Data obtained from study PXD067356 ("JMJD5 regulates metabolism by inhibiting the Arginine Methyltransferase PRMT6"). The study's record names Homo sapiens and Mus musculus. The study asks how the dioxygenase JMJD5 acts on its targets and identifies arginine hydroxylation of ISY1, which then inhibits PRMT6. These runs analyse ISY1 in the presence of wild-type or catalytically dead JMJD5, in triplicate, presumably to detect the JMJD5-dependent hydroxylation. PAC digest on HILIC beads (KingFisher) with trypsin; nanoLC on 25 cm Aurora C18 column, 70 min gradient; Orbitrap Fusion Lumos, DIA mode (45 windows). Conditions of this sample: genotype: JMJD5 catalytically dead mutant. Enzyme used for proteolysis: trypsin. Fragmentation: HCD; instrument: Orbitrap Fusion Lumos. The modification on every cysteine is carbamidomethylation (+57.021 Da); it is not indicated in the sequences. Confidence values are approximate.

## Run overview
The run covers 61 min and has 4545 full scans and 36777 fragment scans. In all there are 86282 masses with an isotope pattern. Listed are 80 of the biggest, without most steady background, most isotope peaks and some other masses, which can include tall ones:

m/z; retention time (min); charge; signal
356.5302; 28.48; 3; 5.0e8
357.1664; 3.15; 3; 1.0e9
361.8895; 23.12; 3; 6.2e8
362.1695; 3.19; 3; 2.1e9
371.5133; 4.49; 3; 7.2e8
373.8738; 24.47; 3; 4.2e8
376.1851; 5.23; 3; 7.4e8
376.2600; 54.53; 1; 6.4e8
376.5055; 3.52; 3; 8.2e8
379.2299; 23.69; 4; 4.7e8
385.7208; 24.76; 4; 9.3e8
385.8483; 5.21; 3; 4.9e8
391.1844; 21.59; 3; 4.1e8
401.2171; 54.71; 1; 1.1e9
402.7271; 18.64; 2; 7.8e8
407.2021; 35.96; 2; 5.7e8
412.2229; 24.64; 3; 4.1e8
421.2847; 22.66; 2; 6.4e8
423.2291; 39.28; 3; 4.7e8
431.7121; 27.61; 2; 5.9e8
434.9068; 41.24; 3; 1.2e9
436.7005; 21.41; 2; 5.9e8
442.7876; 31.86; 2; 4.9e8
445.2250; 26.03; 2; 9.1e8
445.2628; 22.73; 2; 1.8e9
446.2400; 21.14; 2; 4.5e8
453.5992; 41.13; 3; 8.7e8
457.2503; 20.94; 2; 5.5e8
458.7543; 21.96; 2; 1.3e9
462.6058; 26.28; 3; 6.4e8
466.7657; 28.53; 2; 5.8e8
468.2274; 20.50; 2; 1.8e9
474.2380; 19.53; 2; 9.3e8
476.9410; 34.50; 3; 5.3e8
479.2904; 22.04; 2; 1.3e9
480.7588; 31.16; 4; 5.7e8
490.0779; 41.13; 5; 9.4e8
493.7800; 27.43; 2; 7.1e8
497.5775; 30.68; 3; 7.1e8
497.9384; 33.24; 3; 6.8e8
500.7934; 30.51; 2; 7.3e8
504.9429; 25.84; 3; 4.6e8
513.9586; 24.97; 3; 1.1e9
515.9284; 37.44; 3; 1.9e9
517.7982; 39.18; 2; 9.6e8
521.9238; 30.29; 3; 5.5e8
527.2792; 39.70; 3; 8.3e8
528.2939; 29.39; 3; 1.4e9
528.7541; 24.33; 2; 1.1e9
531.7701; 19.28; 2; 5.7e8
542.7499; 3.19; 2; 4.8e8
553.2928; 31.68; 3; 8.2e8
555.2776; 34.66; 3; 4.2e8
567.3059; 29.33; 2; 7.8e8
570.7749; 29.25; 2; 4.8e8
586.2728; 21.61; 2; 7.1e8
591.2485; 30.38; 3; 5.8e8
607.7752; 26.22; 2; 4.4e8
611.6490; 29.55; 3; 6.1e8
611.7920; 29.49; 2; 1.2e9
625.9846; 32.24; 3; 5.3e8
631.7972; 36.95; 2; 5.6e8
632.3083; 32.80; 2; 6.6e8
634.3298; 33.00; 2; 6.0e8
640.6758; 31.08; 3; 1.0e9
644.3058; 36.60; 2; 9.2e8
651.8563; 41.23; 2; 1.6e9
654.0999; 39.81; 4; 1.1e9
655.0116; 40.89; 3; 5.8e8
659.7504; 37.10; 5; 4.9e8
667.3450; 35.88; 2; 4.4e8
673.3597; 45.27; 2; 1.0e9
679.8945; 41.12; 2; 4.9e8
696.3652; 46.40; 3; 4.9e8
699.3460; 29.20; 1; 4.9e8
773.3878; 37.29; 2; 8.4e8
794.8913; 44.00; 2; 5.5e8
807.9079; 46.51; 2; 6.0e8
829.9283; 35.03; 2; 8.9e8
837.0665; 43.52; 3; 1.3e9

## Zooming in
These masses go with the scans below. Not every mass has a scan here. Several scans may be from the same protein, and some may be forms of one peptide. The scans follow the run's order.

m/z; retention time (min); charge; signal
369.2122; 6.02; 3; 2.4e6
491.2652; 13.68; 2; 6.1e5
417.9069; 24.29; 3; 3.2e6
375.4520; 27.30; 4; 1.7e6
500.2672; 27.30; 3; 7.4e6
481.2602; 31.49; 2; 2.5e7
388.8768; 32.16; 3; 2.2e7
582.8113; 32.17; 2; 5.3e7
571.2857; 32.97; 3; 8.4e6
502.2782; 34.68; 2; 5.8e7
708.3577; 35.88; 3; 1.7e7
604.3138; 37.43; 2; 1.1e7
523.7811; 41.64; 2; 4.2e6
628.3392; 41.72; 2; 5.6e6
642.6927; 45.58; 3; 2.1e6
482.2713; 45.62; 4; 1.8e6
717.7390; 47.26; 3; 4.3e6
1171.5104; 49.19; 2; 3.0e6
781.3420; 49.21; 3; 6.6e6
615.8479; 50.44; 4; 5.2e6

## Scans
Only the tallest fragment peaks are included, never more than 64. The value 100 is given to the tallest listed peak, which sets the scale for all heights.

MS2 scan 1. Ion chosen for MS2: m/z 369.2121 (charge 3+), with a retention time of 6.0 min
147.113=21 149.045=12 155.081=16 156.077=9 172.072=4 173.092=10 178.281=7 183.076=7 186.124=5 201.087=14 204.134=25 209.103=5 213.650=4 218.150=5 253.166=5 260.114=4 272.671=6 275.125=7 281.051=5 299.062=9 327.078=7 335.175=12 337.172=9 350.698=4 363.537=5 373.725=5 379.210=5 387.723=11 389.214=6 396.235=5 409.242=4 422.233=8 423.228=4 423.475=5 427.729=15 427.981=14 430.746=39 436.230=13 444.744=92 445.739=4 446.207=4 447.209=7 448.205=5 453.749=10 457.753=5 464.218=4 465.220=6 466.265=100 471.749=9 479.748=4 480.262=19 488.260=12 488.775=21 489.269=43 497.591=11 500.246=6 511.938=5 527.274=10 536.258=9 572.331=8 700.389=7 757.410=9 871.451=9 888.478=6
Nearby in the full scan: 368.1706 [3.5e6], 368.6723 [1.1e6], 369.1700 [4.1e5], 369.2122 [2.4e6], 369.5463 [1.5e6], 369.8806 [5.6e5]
Fragment assignments: {"147.113": "y1", "218.150": "y2", "389.214": "y4", "213.650": "b3^2", "387.723": "b6^2", "888.478": "b7", "444.744": "b7^2", "480.262": "b8^2", "500.246": "y5-NH3", "488.260": "y8-NH3^2", "253.166": "b2-NH3", "572.331": "b4-NH3", "700.389": "b5-NH3", "350.698": "b5-NH3^2", "757.410": "b6-NH3", "379.210": "b6-NH3^2", "871.451": "b7-NH3", "436.230": "b7-NH3^2", "471.749": "b8-NH3^2", "363.537": "precursor-NH3^3"}
Possible identities:
#1 LRRYQGNAK, 99%
From: Transcription regulator protein BACH1 (BACH1, O14867)

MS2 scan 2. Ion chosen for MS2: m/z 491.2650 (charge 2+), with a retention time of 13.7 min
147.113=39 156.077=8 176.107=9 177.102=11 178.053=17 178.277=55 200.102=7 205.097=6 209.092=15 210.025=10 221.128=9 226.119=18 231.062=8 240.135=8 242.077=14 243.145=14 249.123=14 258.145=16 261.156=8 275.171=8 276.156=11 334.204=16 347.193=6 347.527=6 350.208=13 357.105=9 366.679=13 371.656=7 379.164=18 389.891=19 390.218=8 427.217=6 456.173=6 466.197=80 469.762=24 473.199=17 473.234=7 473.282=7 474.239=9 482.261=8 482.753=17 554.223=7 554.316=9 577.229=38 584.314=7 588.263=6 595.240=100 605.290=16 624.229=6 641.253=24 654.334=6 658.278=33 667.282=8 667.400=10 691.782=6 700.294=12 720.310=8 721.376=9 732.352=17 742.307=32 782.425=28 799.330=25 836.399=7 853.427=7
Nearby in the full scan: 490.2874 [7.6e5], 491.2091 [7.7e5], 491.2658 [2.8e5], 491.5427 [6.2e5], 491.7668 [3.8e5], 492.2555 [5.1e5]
Fragment assignments: {"147.113": "y1", "261.156": "y2", "554.316": "y4", "667.400": "y5", "334.204": "y5^2", "782.425": "y6", "200.102": "b2", "584.314": "b5", "721.376": "b6", "243.145": "y2-H2O", "482.261": "precursor-H2O^2", "482.753": "precursor-NH3^2"}
Possible identities:
#1 [+43.0058]-GVDIRHNK, 80%
From: Large ribosomal subunit protein eL18 (RPL18, Q07020), if the peptide is right

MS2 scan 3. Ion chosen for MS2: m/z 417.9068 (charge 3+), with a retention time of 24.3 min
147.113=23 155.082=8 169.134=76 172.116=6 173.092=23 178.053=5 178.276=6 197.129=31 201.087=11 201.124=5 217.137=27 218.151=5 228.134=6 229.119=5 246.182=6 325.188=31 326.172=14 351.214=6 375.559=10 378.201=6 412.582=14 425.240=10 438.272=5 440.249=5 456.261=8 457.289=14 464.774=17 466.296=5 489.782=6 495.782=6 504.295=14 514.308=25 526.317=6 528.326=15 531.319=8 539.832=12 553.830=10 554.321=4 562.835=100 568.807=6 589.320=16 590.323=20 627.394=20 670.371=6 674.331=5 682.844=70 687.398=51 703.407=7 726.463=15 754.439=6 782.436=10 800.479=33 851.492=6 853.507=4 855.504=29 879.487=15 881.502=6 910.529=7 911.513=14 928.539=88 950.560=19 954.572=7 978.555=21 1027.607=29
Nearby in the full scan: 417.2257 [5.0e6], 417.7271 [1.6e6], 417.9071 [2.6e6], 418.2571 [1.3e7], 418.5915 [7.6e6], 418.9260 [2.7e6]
Fragment assignments: {"147.113": "y1", "457.289": "y4", "528.326": "y5", "627.394": "y6", "726.463": "y7", "855.504": "y8", "954.572": "y9", "526.317": "y10^2", "351.214": "y10^3", "201.087": "b2", "173.092": "a2"}
Possible identities:
#1 AEPVEVVAPRGK, 90%
From: Poly [ADP-ribose] polymerase 1 (PARP1, P09874)
Probably mixed in: KPVQLPRGMVK (3+), giving y2 246.182, y6 687.398, y7 800.479, y8 928.539, y9 1027.607

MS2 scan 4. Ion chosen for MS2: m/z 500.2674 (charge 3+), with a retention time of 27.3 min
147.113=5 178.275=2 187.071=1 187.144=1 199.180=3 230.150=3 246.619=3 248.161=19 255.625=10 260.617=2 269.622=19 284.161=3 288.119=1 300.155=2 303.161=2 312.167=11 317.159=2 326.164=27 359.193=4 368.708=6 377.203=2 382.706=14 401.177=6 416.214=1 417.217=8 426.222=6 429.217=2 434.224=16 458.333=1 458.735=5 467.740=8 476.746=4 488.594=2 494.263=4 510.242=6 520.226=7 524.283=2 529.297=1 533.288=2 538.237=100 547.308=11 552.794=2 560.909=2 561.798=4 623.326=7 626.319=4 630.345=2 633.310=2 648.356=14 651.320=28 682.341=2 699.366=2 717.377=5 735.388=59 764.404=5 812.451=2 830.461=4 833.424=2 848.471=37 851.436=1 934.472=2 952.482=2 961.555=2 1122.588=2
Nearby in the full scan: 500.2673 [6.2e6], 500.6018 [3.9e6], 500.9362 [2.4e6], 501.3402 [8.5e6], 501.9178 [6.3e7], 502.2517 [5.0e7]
Fragment assignments: {"147.113": "y1", "248.161": "y2", "377.203": "y3", "434.224": "y4", "547.308": "y5", "648.356": "y6", "735.388": "y7", "848.471": "y8", "961.555": "y9", "401.177": "b3", "538.237": "b4", "269.622": "b4^2", "651.320": "b5", "326.164": "b5^2", "764.404": "b6", "382.706": "b6^2", "851.436": "b7", "426.222": "b7^2", "952.482": "b8", "476.746": "b8^2", "533.288": "b9^2", "1122.588": "b10", "561.798": "b10^2", "626.319": "b11^2", "230.150": "y2-H2O", "359.193": "y3-H2O", "416.214": "y4-H2O", "529.297": "y5-H2O", "630.345": "y6-H2O", "717.377": "y7-H2O", "830.461": "y8-H2O", "520.226": "b4-H2O", "260.617": "b4-H2O^2", "633.310": "b5-H2O", "317.159": "b5-H2O^2", "833.424": "b7-H2O", "417.217": "b7-H2O^2", "934.472": "b8-H2O", "467.740": "b8-H2O^2", "524.283": "b9-H2O^2", "552.794": "b10-H2O^2", "510.242": "a4", "623.326": "a5", "494.263": "precursor-H2O^3", "187.071": "internal GE", "288.119": "internal GET", "300.155": "internal LGE"}
Possible identities:
#1 ERDHILSTLGETK, 99%
From: Transcription regulator protein BACH1 (BACH1, O14867)

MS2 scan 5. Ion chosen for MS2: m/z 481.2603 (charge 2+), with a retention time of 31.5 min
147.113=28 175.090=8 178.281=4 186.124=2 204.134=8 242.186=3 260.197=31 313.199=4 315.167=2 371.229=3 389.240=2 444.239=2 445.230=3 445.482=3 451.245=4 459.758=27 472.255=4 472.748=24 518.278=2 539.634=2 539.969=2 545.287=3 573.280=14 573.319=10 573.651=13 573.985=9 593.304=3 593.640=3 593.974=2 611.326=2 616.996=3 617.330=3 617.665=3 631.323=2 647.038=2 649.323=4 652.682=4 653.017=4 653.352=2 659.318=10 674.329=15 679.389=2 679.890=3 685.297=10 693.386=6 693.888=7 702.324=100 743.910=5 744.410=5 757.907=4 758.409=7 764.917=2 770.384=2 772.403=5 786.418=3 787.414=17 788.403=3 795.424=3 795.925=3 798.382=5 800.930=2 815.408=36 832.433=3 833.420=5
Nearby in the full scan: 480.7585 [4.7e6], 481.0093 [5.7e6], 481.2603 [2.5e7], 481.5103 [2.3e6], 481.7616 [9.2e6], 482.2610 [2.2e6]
Fragment assignments: {"147.113": "y1", "260.197": "y2", "389.240": "y3", "518.278": "y4", "649.323": "y5", "313.199": "b2", "444.239": "b3", "573.280": "b4", "702.324": "b5", "815.408": "b6", "242.186": "y2-H2O", "371.229": "y3-H2O", "787.414": "y6-H2O", "788.403": "y6-NH3", "685.297": "b5-NH3", "798.382": "b6-NH3", "545.287": "a4", "674.329": "a5", "472.255": "precursor-H2O^2", "472.748": "precursor-NH3^2"}
Possible identities:
#1 [+43.0058]-LRMEELK, 90%
From: HAUS augmin-like complex subunit 4 (HAUS4, Q9H6D7)

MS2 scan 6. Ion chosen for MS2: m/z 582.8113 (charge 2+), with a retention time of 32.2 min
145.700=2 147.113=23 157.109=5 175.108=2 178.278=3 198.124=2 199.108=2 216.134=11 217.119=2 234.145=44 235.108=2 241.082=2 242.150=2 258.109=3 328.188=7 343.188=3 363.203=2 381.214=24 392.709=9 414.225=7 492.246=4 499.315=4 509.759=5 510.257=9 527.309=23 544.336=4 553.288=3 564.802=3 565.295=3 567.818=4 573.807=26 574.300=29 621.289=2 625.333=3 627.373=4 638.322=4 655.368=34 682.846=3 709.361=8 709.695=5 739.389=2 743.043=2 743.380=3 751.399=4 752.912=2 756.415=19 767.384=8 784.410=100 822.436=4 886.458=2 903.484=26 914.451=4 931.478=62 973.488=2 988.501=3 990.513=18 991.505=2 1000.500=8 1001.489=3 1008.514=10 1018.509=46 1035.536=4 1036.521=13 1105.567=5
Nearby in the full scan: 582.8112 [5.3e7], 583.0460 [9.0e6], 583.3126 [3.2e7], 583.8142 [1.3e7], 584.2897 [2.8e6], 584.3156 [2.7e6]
Fragment assignments: {"147.113": "y1", "234.145": "y2", "381.214": "y3", "510.257": "y4", "751.399": "y6", "822.436": "y7", "1008.514": "y8", "343.188": "b2", "414.225": "b3", "527.309": "b4", "655.368": "b5", "328.188": "b5^2", "784.410": "b6", "392.709": "b6^2", "931.478": "b7", "1018.509": "b8", "509.759": "b8^2", "216.134": "y2-H2O", "217.119": "y2-NH3", "363.203": "y3-H2O", "492.246": "y4-H2O", "621.289": "y5-NH3", "990.513": "y8-H2O", "767.384": "b6-NH3", "914.451": "b7-NH3", "1000.500": "b8-H2O", "1001.489": "b8-NH3", "499.315": "a4", "627.373": "a5", "756.415": "a6", "903.484": "a7", "573.807": "precursor-H2O^2", "574.300": "precursor-NH3^2", "235.108": "internal FS", "242.150": "internal LQ", "258.109": "internal QE"}
Possible identities:
#1 RWALQEFSK, 99%
From: HAUS augmin-like complex subunit 4 (HAUS4, Q9H6D7)

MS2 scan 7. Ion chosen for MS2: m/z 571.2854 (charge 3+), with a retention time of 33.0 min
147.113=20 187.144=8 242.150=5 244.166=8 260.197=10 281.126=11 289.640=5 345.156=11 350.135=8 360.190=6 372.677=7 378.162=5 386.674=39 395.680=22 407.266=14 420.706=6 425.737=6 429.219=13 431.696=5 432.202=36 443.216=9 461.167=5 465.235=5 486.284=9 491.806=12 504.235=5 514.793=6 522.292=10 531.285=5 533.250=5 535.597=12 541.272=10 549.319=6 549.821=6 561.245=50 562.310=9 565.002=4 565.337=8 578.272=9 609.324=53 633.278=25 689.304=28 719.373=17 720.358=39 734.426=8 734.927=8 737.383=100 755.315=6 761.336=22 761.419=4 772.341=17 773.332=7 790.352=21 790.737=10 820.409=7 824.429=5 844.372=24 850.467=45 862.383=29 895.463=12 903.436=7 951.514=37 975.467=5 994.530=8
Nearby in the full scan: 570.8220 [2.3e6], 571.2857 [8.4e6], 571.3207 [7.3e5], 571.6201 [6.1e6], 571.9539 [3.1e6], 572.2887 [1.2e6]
Fragment assignments: {"147.113": "y1", "260.197": "y2", "850.467": "y7", "425.737": "y7^2", "951.514": "y8", "761.336": "b6", "862.383": "b7", "431.696": "b7^2", "761.419": "y6-H2O", "844.372": "b7-H2O"}
Possible identities:
#1 ECVERSTAREYALK, 55%
From: Serine/threonine-protein kinase DCLK1 (DCLK1, O15075), if the peptide is right

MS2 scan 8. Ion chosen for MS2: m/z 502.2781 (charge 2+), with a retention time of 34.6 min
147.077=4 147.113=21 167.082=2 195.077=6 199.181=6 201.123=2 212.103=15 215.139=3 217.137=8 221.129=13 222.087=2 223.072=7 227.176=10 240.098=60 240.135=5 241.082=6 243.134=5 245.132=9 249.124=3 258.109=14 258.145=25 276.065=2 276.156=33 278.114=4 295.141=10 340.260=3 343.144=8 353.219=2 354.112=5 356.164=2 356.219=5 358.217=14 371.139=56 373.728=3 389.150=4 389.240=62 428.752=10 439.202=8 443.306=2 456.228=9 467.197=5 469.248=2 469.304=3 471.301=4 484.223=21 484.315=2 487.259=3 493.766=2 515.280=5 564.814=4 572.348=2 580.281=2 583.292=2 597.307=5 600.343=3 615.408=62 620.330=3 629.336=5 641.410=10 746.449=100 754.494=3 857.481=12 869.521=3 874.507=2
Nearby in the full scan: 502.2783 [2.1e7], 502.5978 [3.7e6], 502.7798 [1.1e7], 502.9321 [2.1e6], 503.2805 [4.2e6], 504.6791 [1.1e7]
Fragment assignments: {"147.113": "y1", "276.156": "y2", "389.240": "y3", "615.408": "y5", "746.449": "y6", "373.728": "y6^2", "874.507": "y7", "258.109": "b2", "389.150": "b3", "258.145": "y2-H2O", "484.315": "y4-H2O", "857.481": "y7-NH3", "428.752": "y7-H2O^2", "240.098": "b2-H2O", "241.082": "b2-NH3", "371.139": "b3-H2O", "484.223": "b4-H2O", "597.307": "b5-H2O", "493.766": "precursor-NH3^2", "199.181": "internal LL-CO", "215.139": "internal LE-CO", "217.137": "internal ML-CO", "227.176": "internal LL", "243.134": "internal LE", "245.132": "internal ML", "340.260": "internal LLL", "356.219": "internal LLE", "358.217": "internal MLL", "469.304": "internal LLLE", "471.301": "internal MLLL"}
Possible identities:
#1 EQMLLLEK, 99%
From: HAUS augmin-like complex subunit 4 (HAUS4, Q9H6D7)

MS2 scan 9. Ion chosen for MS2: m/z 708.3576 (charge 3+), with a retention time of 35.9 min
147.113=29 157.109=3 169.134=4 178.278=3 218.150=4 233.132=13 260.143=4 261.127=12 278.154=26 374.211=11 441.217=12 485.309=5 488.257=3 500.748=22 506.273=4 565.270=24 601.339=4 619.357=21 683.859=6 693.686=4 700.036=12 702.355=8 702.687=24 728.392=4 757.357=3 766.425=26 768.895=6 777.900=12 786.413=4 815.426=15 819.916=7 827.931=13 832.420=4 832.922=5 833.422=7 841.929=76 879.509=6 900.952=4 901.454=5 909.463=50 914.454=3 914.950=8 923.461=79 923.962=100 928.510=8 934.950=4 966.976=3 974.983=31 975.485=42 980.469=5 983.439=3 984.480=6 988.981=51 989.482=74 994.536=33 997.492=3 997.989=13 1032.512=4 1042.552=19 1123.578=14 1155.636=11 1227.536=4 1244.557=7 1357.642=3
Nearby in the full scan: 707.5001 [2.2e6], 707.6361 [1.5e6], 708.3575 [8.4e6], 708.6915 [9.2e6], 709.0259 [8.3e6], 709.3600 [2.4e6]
Fragment assignments: {"147.113": "y1", "278.154": "y2", "441.217": "y3", "757.357": "y6", "500.748": "y8^2", "565.270": "y9^2", "1244.557": "y10", "1357.642": "y11", "506.273": "b4", "619.357": "b5", "766.425": "b6", "879.509": "b7", "994.536": "b8", "1123.578": "b9", "683.859": "b11^2", "777.900": "b13^2", "841.929": "b14^2", "923.461": "b15^2", "988.981": "b16^2", "260.143": "y2-H2O", "261.127": "y2-NH3", "1227.536": "y10-NH3", "974.983": "y16-H2O^2", "488.257": "b4-H2O", "768.895": "b13-H2O^2", "832.922": "b14-H2O^2", "833.422": "b14-NH3^2", "914.454": "b15-H2O^2", "914.950": "b15-NH3^2", "980.469": "b16-NH3^2", "702.355": "precursor-H2O^3", "702.687": "precursor-NH3^3", "923.962": "b15^2 iso1", "975.485": "y16-H2O^2 iso1", "989.482": "b16^2 iso1"}
Possible identities:
#1 RVYSLFLDESRSTQYMK, 99%
From: RuvB-like 2 (RUVBL2, Q9Y230)

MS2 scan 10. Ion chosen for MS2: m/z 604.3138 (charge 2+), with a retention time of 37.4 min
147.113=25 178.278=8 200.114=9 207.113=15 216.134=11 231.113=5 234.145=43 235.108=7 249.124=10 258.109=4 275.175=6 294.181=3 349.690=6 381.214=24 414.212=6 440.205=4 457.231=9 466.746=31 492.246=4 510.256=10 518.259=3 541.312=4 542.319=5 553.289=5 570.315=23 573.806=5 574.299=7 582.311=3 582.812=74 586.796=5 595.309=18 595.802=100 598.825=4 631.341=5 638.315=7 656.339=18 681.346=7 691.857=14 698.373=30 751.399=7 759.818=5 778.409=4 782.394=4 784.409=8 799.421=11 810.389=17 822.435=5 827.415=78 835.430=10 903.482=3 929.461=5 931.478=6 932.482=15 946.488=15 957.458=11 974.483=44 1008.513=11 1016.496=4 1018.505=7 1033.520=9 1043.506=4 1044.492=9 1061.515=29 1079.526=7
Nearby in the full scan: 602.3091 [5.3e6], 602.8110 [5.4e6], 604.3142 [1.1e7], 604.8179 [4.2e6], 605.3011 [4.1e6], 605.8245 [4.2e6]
Against scan 6, the neutral mass is about 43.01 Da heavier. Recurring here: scan 6's y1, y2, y3, y4, y6, y7 and y8. Shifted by that mass, divided by the ion's charge: that scan's b3 to 457.231, b4 to 570.315, b5 to 698.373, b5^2 to 349.690, b6 to 827.415.
Fragment assignments: {"147.113": "y1", "234.145": "y2", "381.214": "y3", "510.256": "y4", "638.315": "y5", "751.399": "y6", "822.435": "y7", "1008.513": "y8", "200.114": "b1", "457.231": "b3", "570.315": "b4", "698.373": "b5", "349.690": "b5^2", "827.415": "b6", "414.212": "b6^2", "974.483": "b7", "1061.515": "b8", "216.134": "y2-H2O", "492.246": "y4-H2O", "440.205": "b3-NH3", "553.289": "b4-NH3", "681.346": "b5-NH3", "810.389": "b6-NH3", "957.458": "b7-NH3", "1043.506": "b8-H2O", "1044.492": "b8-NH3", "542.319": "a4", "799.421": "a6", "946.488": "a7", "1033.520": "a8", "595.309": "precursor-H2O^2", "595.802": "precursor-NH3^2", "207.113": "internal FS-CO", "235.108": "internal FS", "258.109": "internal QE", "518.259": "internal LQEF"}
Possible identities:
#1 [+43.0058]-RWALQEFSK, 90%
From: HAUS augmin-like complex subunit 4 (HAUS4, Q9H6D7)

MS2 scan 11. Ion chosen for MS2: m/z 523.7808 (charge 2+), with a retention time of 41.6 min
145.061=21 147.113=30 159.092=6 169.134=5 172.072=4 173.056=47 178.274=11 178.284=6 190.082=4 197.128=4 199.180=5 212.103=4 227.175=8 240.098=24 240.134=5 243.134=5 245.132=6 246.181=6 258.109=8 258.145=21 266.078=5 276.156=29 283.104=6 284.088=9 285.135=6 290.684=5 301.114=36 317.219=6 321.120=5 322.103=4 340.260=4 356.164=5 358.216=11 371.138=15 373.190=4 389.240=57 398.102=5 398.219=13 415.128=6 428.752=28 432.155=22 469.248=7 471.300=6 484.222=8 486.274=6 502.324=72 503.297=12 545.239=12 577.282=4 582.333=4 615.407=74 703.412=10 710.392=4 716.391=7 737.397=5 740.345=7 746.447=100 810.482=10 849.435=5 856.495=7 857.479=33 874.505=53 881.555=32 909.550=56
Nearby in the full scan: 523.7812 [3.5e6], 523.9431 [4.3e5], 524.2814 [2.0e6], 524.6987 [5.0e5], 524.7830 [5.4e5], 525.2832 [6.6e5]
Relative to scan 8, the neutral mass is about 43.01 Da heavier. The peaks in common include that scan's y1, y2, y3, y5, y6 and y7. Shifted by that mass: scan 8's b2 to 301.114, b3 to 432.155.
Fragment assignments: {"147.113": "y1", "276.156": "y2", "389.240": "y3", "502.324": "y4", "615.407": "y5", "746.447": "y6", "874.505": "y7", "173.056": "b1", "301.114": "b2", "432.155": "b3", "545.239": "b4", "258.145": "y2-H2O", "856.495": "y7-H2O", "857.479": "y7-NH3", "428.752": "y7-H2O^2", "283.104": "b2-H2O", "284.088": "b2-NH3", "415.128": "b3-NH3", "145.061": "a1", "199.180": "internal LL-CO", "227.175": "internal LL", "243.134": "internal LE", "245.132": "internal ML", "340.260": "internal LLL", "358.216": "internal MLL", "373.190": "internal QML", "471.300": "internal MLLL", "486.274": "internal QMLL"}
Possible identities:
#1 [+43.0058]-EQMLLLEK, 90%
From: HAUS augmin-like complex subunit 4 (HAUS4, Q9H6D7)

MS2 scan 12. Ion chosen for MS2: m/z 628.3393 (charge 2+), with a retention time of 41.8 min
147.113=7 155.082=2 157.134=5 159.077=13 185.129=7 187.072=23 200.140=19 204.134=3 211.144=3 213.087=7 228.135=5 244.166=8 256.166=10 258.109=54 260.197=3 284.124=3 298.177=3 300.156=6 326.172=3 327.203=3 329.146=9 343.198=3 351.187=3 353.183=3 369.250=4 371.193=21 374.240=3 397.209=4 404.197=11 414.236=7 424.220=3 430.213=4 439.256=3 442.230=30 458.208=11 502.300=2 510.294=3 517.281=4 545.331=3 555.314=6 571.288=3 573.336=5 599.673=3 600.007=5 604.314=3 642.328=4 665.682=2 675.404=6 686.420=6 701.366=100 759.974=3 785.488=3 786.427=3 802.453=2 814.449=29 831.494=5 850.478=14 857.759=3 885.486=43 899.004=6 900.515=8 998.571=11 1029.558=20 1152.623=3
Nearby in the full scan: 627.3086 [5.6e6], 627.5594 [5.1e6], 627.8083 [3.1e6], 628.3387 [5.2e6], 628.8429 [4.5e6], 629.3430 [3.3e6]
Fragment assignments: {"147.113": "y1", "244.166": "y2", "404.197": "y3", "517.281": "y4", "604.314": "y5", "701.366": "y6", "351.187": "y6^2", "814.449": "y7", "885.486": "y8", "998.571": "y9", "187.072": "b2", "258.109": "b3", "371.193": "b4", "442.230": "b5", "555.314": "b6", "353.183": "b4-H2O", "424.220": "b5-H2O", "159.077": "a2", "343.198": "a4", "414.236": "a5", "157.134": "internal AL-CO", "185.129": "internal AL", "211.144": "internal LP", "256.166": "internal AAL", "298.177": "internal LPS", "327.203": "internal AALA", "369.250": "internal ALAL", "458.208": "internal PSLC"}
Possible identities:
#1 DAALALPSLCPK, 99%
From: Transcription regulator protein BACH1 (BACH1, O14867)
Probably mixed in: NIEDVIAQGIGK (2+), giving y2 204.134, b2 228.135, y4 374.240, y5 502.300, y6 573.336, y7 686.420, y8 785.488, y9 900.515, y10 1029.558

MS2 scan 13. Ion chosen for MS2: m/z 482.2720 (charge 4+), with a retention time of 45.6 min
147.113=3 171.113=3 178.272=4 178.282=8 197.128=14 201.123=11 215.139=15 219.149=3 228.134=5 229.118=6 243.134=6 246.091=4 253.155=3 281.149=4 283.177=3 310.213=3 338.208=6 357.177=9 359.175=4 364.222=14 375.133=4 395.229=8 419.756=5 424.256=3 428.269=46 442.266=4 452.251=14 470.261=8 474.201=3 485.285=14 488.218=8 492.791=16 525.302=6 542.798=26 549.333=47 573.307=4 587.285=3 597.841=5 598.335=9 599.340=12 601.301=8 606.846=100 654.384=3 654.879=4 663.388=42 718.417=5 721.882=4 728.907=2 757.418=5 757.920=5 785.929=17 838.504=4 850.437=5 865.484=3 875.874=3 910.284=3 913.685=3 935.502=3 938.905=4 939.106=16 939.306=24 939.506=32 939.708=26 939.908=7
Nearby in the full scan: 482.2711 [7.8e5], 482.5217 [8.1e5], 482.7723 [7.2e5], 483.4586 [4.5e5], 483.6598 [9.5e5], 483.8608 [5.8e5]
Fragment assignments: {"147.113": "y1", "428.269": "y6^2", "492.791": "y7^2", "549.333": "y8^2", "606.846": "y9^2", "663.388": "y10^2", "728.907": "y11^2", "757.418": "y12^2", "785.929": "y13^2", "243.134": "b2", "470.261": "b5", "601.301": "b6", "838.504": "y6-NH3", "419.756": "y6-NH3^2", "597.841": "y9-H2O^2", "598.335": "y9-NH3^2", "654.384": "y10-H2O^2", "654.879": "y10-NH3^2", "338.208": "b3-H2O", "395.229": "b4-H2O", "452.251": "b5-H2O", "215.139": "a2", "442.266": "a5", "573.307": "a6", "171.113": "internal IG", "201.123": "internal LD-CO", "228.134": "internal IGG", "229.118": "internal LD", "246.091": "internal GGM", "359.175": "internal IGGM", "757.920": "y12^2 iso1"}
Possible identities:
#1 EIIGGMLDIEPRLWRK, 85%
#2 EIIGGMLDLEPRLWRK, 15%
From: CWF19-like protein 2 (CWF19L2, Q2TBE0)

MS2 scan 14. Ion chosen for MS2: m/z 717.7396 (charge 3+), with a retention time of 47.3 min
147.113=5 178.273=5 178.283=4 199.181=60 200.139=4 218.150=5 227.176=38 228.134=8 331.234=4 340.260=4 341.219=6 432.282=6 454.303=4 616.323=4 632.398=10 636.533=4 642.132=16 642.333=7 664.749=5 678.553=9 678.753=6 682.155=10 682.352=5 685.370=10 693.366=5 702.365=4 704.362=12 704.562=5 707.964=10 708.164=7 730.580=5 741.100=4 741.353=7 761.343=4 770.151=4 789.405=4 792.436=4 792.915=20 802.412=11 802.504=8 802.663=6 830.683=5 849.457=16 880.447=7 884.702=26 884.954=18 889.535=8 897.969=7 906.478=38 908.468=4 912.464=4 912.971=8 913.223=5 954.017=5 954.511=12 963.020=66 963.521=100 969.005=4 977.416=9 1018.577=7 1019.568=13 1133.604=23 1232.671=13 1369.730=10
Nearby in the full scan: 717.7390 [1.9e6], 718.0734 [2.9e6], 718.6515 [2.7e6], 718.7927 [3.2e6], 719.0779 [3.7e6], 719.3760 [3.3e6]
Fragment assignments: {"147.113": "y1", "218.150": "y2", "331.234": "y3", "432.282": "y4", "632.398": "y6", "802.504": "y8", "889.535": "y9", "1018.577": "y10", "1133.604": "y11", "1232.671": "y12", "1369.730": "y13", "685.370": "y13^2", "792.915": "y15^2", "849.457": "y16^2", "906.478": "y17^2", "963.020": "y18^2", "1019.568": "y19^2", "227.176": "b2", "340.260": "b3", "454.303": "b4", "200.139": "y2-H2O", "897.969": "y17-NH3^2", "954.017": "y18-H2O^2", "954.511": "y18-NH3^2", "199.181": "a2", "228.134": "internal LN", "341.219": "internal LLN", "963.521": "y18^2 iso1"}
Possible identities:
#1 LLLNLSQHVDESGLSLTLAK, 99%
From: HAUS augmin-like complex subunit 4 (HAUS4, Q9H6D7)

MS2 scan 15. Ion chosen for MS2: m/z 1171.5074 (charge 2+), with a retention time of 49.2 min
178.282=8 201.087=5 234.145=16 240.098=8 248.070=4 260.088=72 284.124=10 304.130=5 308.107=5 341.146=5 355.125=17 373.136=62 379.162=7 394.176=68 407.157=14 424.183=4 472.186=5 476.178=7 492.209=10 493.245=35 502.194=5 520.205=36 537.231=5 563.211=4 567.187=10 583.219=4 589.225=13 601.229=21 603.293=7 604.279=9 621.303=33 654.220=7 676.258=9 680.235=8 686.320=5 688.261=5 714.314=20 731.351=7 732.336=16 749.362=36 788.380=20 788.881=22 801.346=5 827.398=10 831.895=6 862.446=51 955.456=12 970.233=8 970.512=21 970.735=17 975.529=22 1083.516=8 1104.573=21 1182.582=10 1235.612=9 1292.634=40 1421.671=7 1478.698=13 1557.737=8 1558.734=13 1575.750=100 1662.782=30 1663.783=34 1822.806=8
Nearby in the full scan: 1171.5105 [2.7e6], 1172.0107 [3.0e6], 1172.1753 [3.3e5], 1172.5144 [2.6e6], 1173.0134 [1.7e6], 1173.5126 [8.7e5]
Fragment assignments: {"234.145": "y2", "394.176": "y3", "493.245": "y4", "621.303": "y5", "749.362": "y6", "862.446": "y7", "975.529": "y8", "1104.573": "y9", "1235.612": "y10", "1292.634": "y11", "1421.671": "y12", "1478.698": "y13", "1575.750": "y14", "788.380": "y14^2", "1662.782": "y15", "831.895": "y15^2", "1822.806": "y16", "201.087": "b2", "373.136": "b4", "520.205": "b5", "680.235": "b6", "603.293": "y5-H2O", "604.279": "y5-NH3", "731.351": "y6-H2O", "732.336": "y6-NH3", "1557.737": "y14-H2O", "1558.734": "y14-NH3", "240.098": "b3-H2O", "355.125": "b4-H2O", "502.194": "b5-H2O", "492.209": "a5", "248.070": "internal CS", "260.088": "internal SGD", "284.124": "internal PGE", "308.107": "internal FC", "341.146": "internal PGEG", "407.157": "internal SGDF", "472.186": "internal PGEGM", "601.229": "internal PGEGME", "788.881": "y14^2 iso1", "1663.783": "y15 iso1"}
Possible identities:
#1 [+42.0106]-ASGDFCSPGEGMEILQQVCSK, 99%
From: HAUS augmin-like complex subunit 4 (HAUS4, Q9H6D7)

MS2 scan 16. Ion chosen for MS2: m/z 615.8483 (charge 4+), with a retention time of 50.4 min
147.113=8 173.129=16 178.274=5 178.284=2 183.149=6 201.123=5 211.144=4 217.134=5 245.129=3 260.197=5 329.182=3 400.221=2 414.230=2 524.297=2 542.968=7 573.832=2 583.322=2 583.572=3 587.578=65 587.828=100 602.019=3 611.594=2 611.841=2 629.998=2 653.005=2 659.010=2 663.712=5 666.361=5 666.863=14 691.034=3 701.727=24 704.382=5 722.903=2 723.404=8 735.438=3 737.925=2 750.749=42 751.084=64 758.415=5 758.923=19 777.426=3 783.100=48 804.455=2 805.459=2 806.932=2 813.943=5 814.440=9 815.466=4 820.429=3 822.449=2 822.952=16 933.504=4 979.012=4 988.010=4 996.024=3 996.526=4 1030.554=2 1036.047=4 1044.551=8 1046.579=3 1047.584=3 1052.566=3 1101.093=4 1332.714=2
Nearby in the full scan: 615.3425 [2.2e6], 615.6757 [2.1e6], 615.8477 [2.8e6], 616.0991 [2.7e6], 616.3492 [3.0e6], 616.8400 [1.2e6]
Fragment assignments: {"147.113": "y1", "260.197": "y2", "735.438": "y6", "704.382": "y12^2", "663.712": "y17^3", "701.727": "y18^3", "750.749": "y19^3", "783.100": "y20^3", "587.578": "y20^4", "211.144": "b2", "414.230": "b7^2", "1044.551": "b18^2", "1101.093": "b19^2", "1036.047": "b18-NH3^2", "183.149": "a2", "611.594": "precursor-NH3^4", "329.182": "internal QSL", "587.828": "y20^4 iso1", "611.841": "precursor-NH3^4 iso1", "751.084": "y19^3 iso1"}
Possible identities:
#1 LPFNAQRIISLSRNDFQSLLK, 99%
From: Transcription regulator protein BACH1 (BACH1, O14867)

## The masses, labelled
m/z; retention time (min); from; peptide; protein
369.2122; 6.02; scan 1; LRRYQGNAK; BACH1
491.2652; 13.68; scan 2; [+43.0058]-GVDIRHNK (uncertain); RPL18, if the peptide is right
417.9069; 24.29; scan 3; AEPVEVVAPRGK; PARP1
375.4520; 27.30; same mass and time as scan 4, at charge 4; ERDHILSTLGETK; BACH1
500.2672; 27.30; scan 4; ERDHILSTLGETK; BACH1
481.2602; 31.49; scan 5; [+43.0058]-LRMEELK; HAUS4
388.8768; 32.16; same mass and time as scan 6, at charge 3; RWALQEFSK; HAUS4
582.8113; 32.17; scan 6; RWALQEFSK; HAUS4
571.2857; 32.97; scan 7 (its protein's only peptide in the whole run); ECVERSTAREYALK (uncertain); DCLK1, if the peptide is right (rests on one peptide)
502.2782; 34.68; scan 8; EQMLLLEK; HAUS4
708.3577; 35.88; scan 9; RVYSLFLDESRSTQYMK; RUVBL2
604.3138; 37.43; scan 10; [+43.0058]-RWALQEFSK; HAUS4
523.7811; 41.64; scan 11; [+43.0058]-EQMLLLEK; HAUS4
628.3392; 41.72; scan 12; DAALALPSLCPK; BACH1
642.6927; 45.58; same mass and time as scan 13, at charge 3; EIIGGMLDIEPRLWRK; CWF19L2
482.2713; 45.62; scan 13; EIIGGMLDIEPRLWRK; CWF19L2
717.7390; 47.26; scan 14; LLLNLSQHVDESGLSLTLAK; HAUS4
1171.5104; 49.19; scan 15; [+42.0106]-ASGDFCSPGEGMEILQQVCSK; HAUS4
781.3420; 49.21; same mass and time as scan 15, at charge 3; [+42.0106]-ASGDFCSPGEGMEILQQVCSK; HAUS4
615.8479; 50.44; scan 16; LPFNAQRIISLSRNDFQSLLK; BACH1

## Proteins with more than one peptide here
- Scans 1, 4, 12 and 16: 4 peptides of Transcription regulator protein BACH1 (BACH1, O14867). These scans cover residues 186-194, 215-226, 526-546 and 602-614 of its 736 residues.
- Scans 5, 6, 8, 10, 11, 14 and 15: 5 peptides of HAUS augmin-like complex subunit 4 (HAUS4, Q9H6D7). These scans cover residues 2-22, 43-62, 222-229, 279-285 and 352-360 of its 363 residues.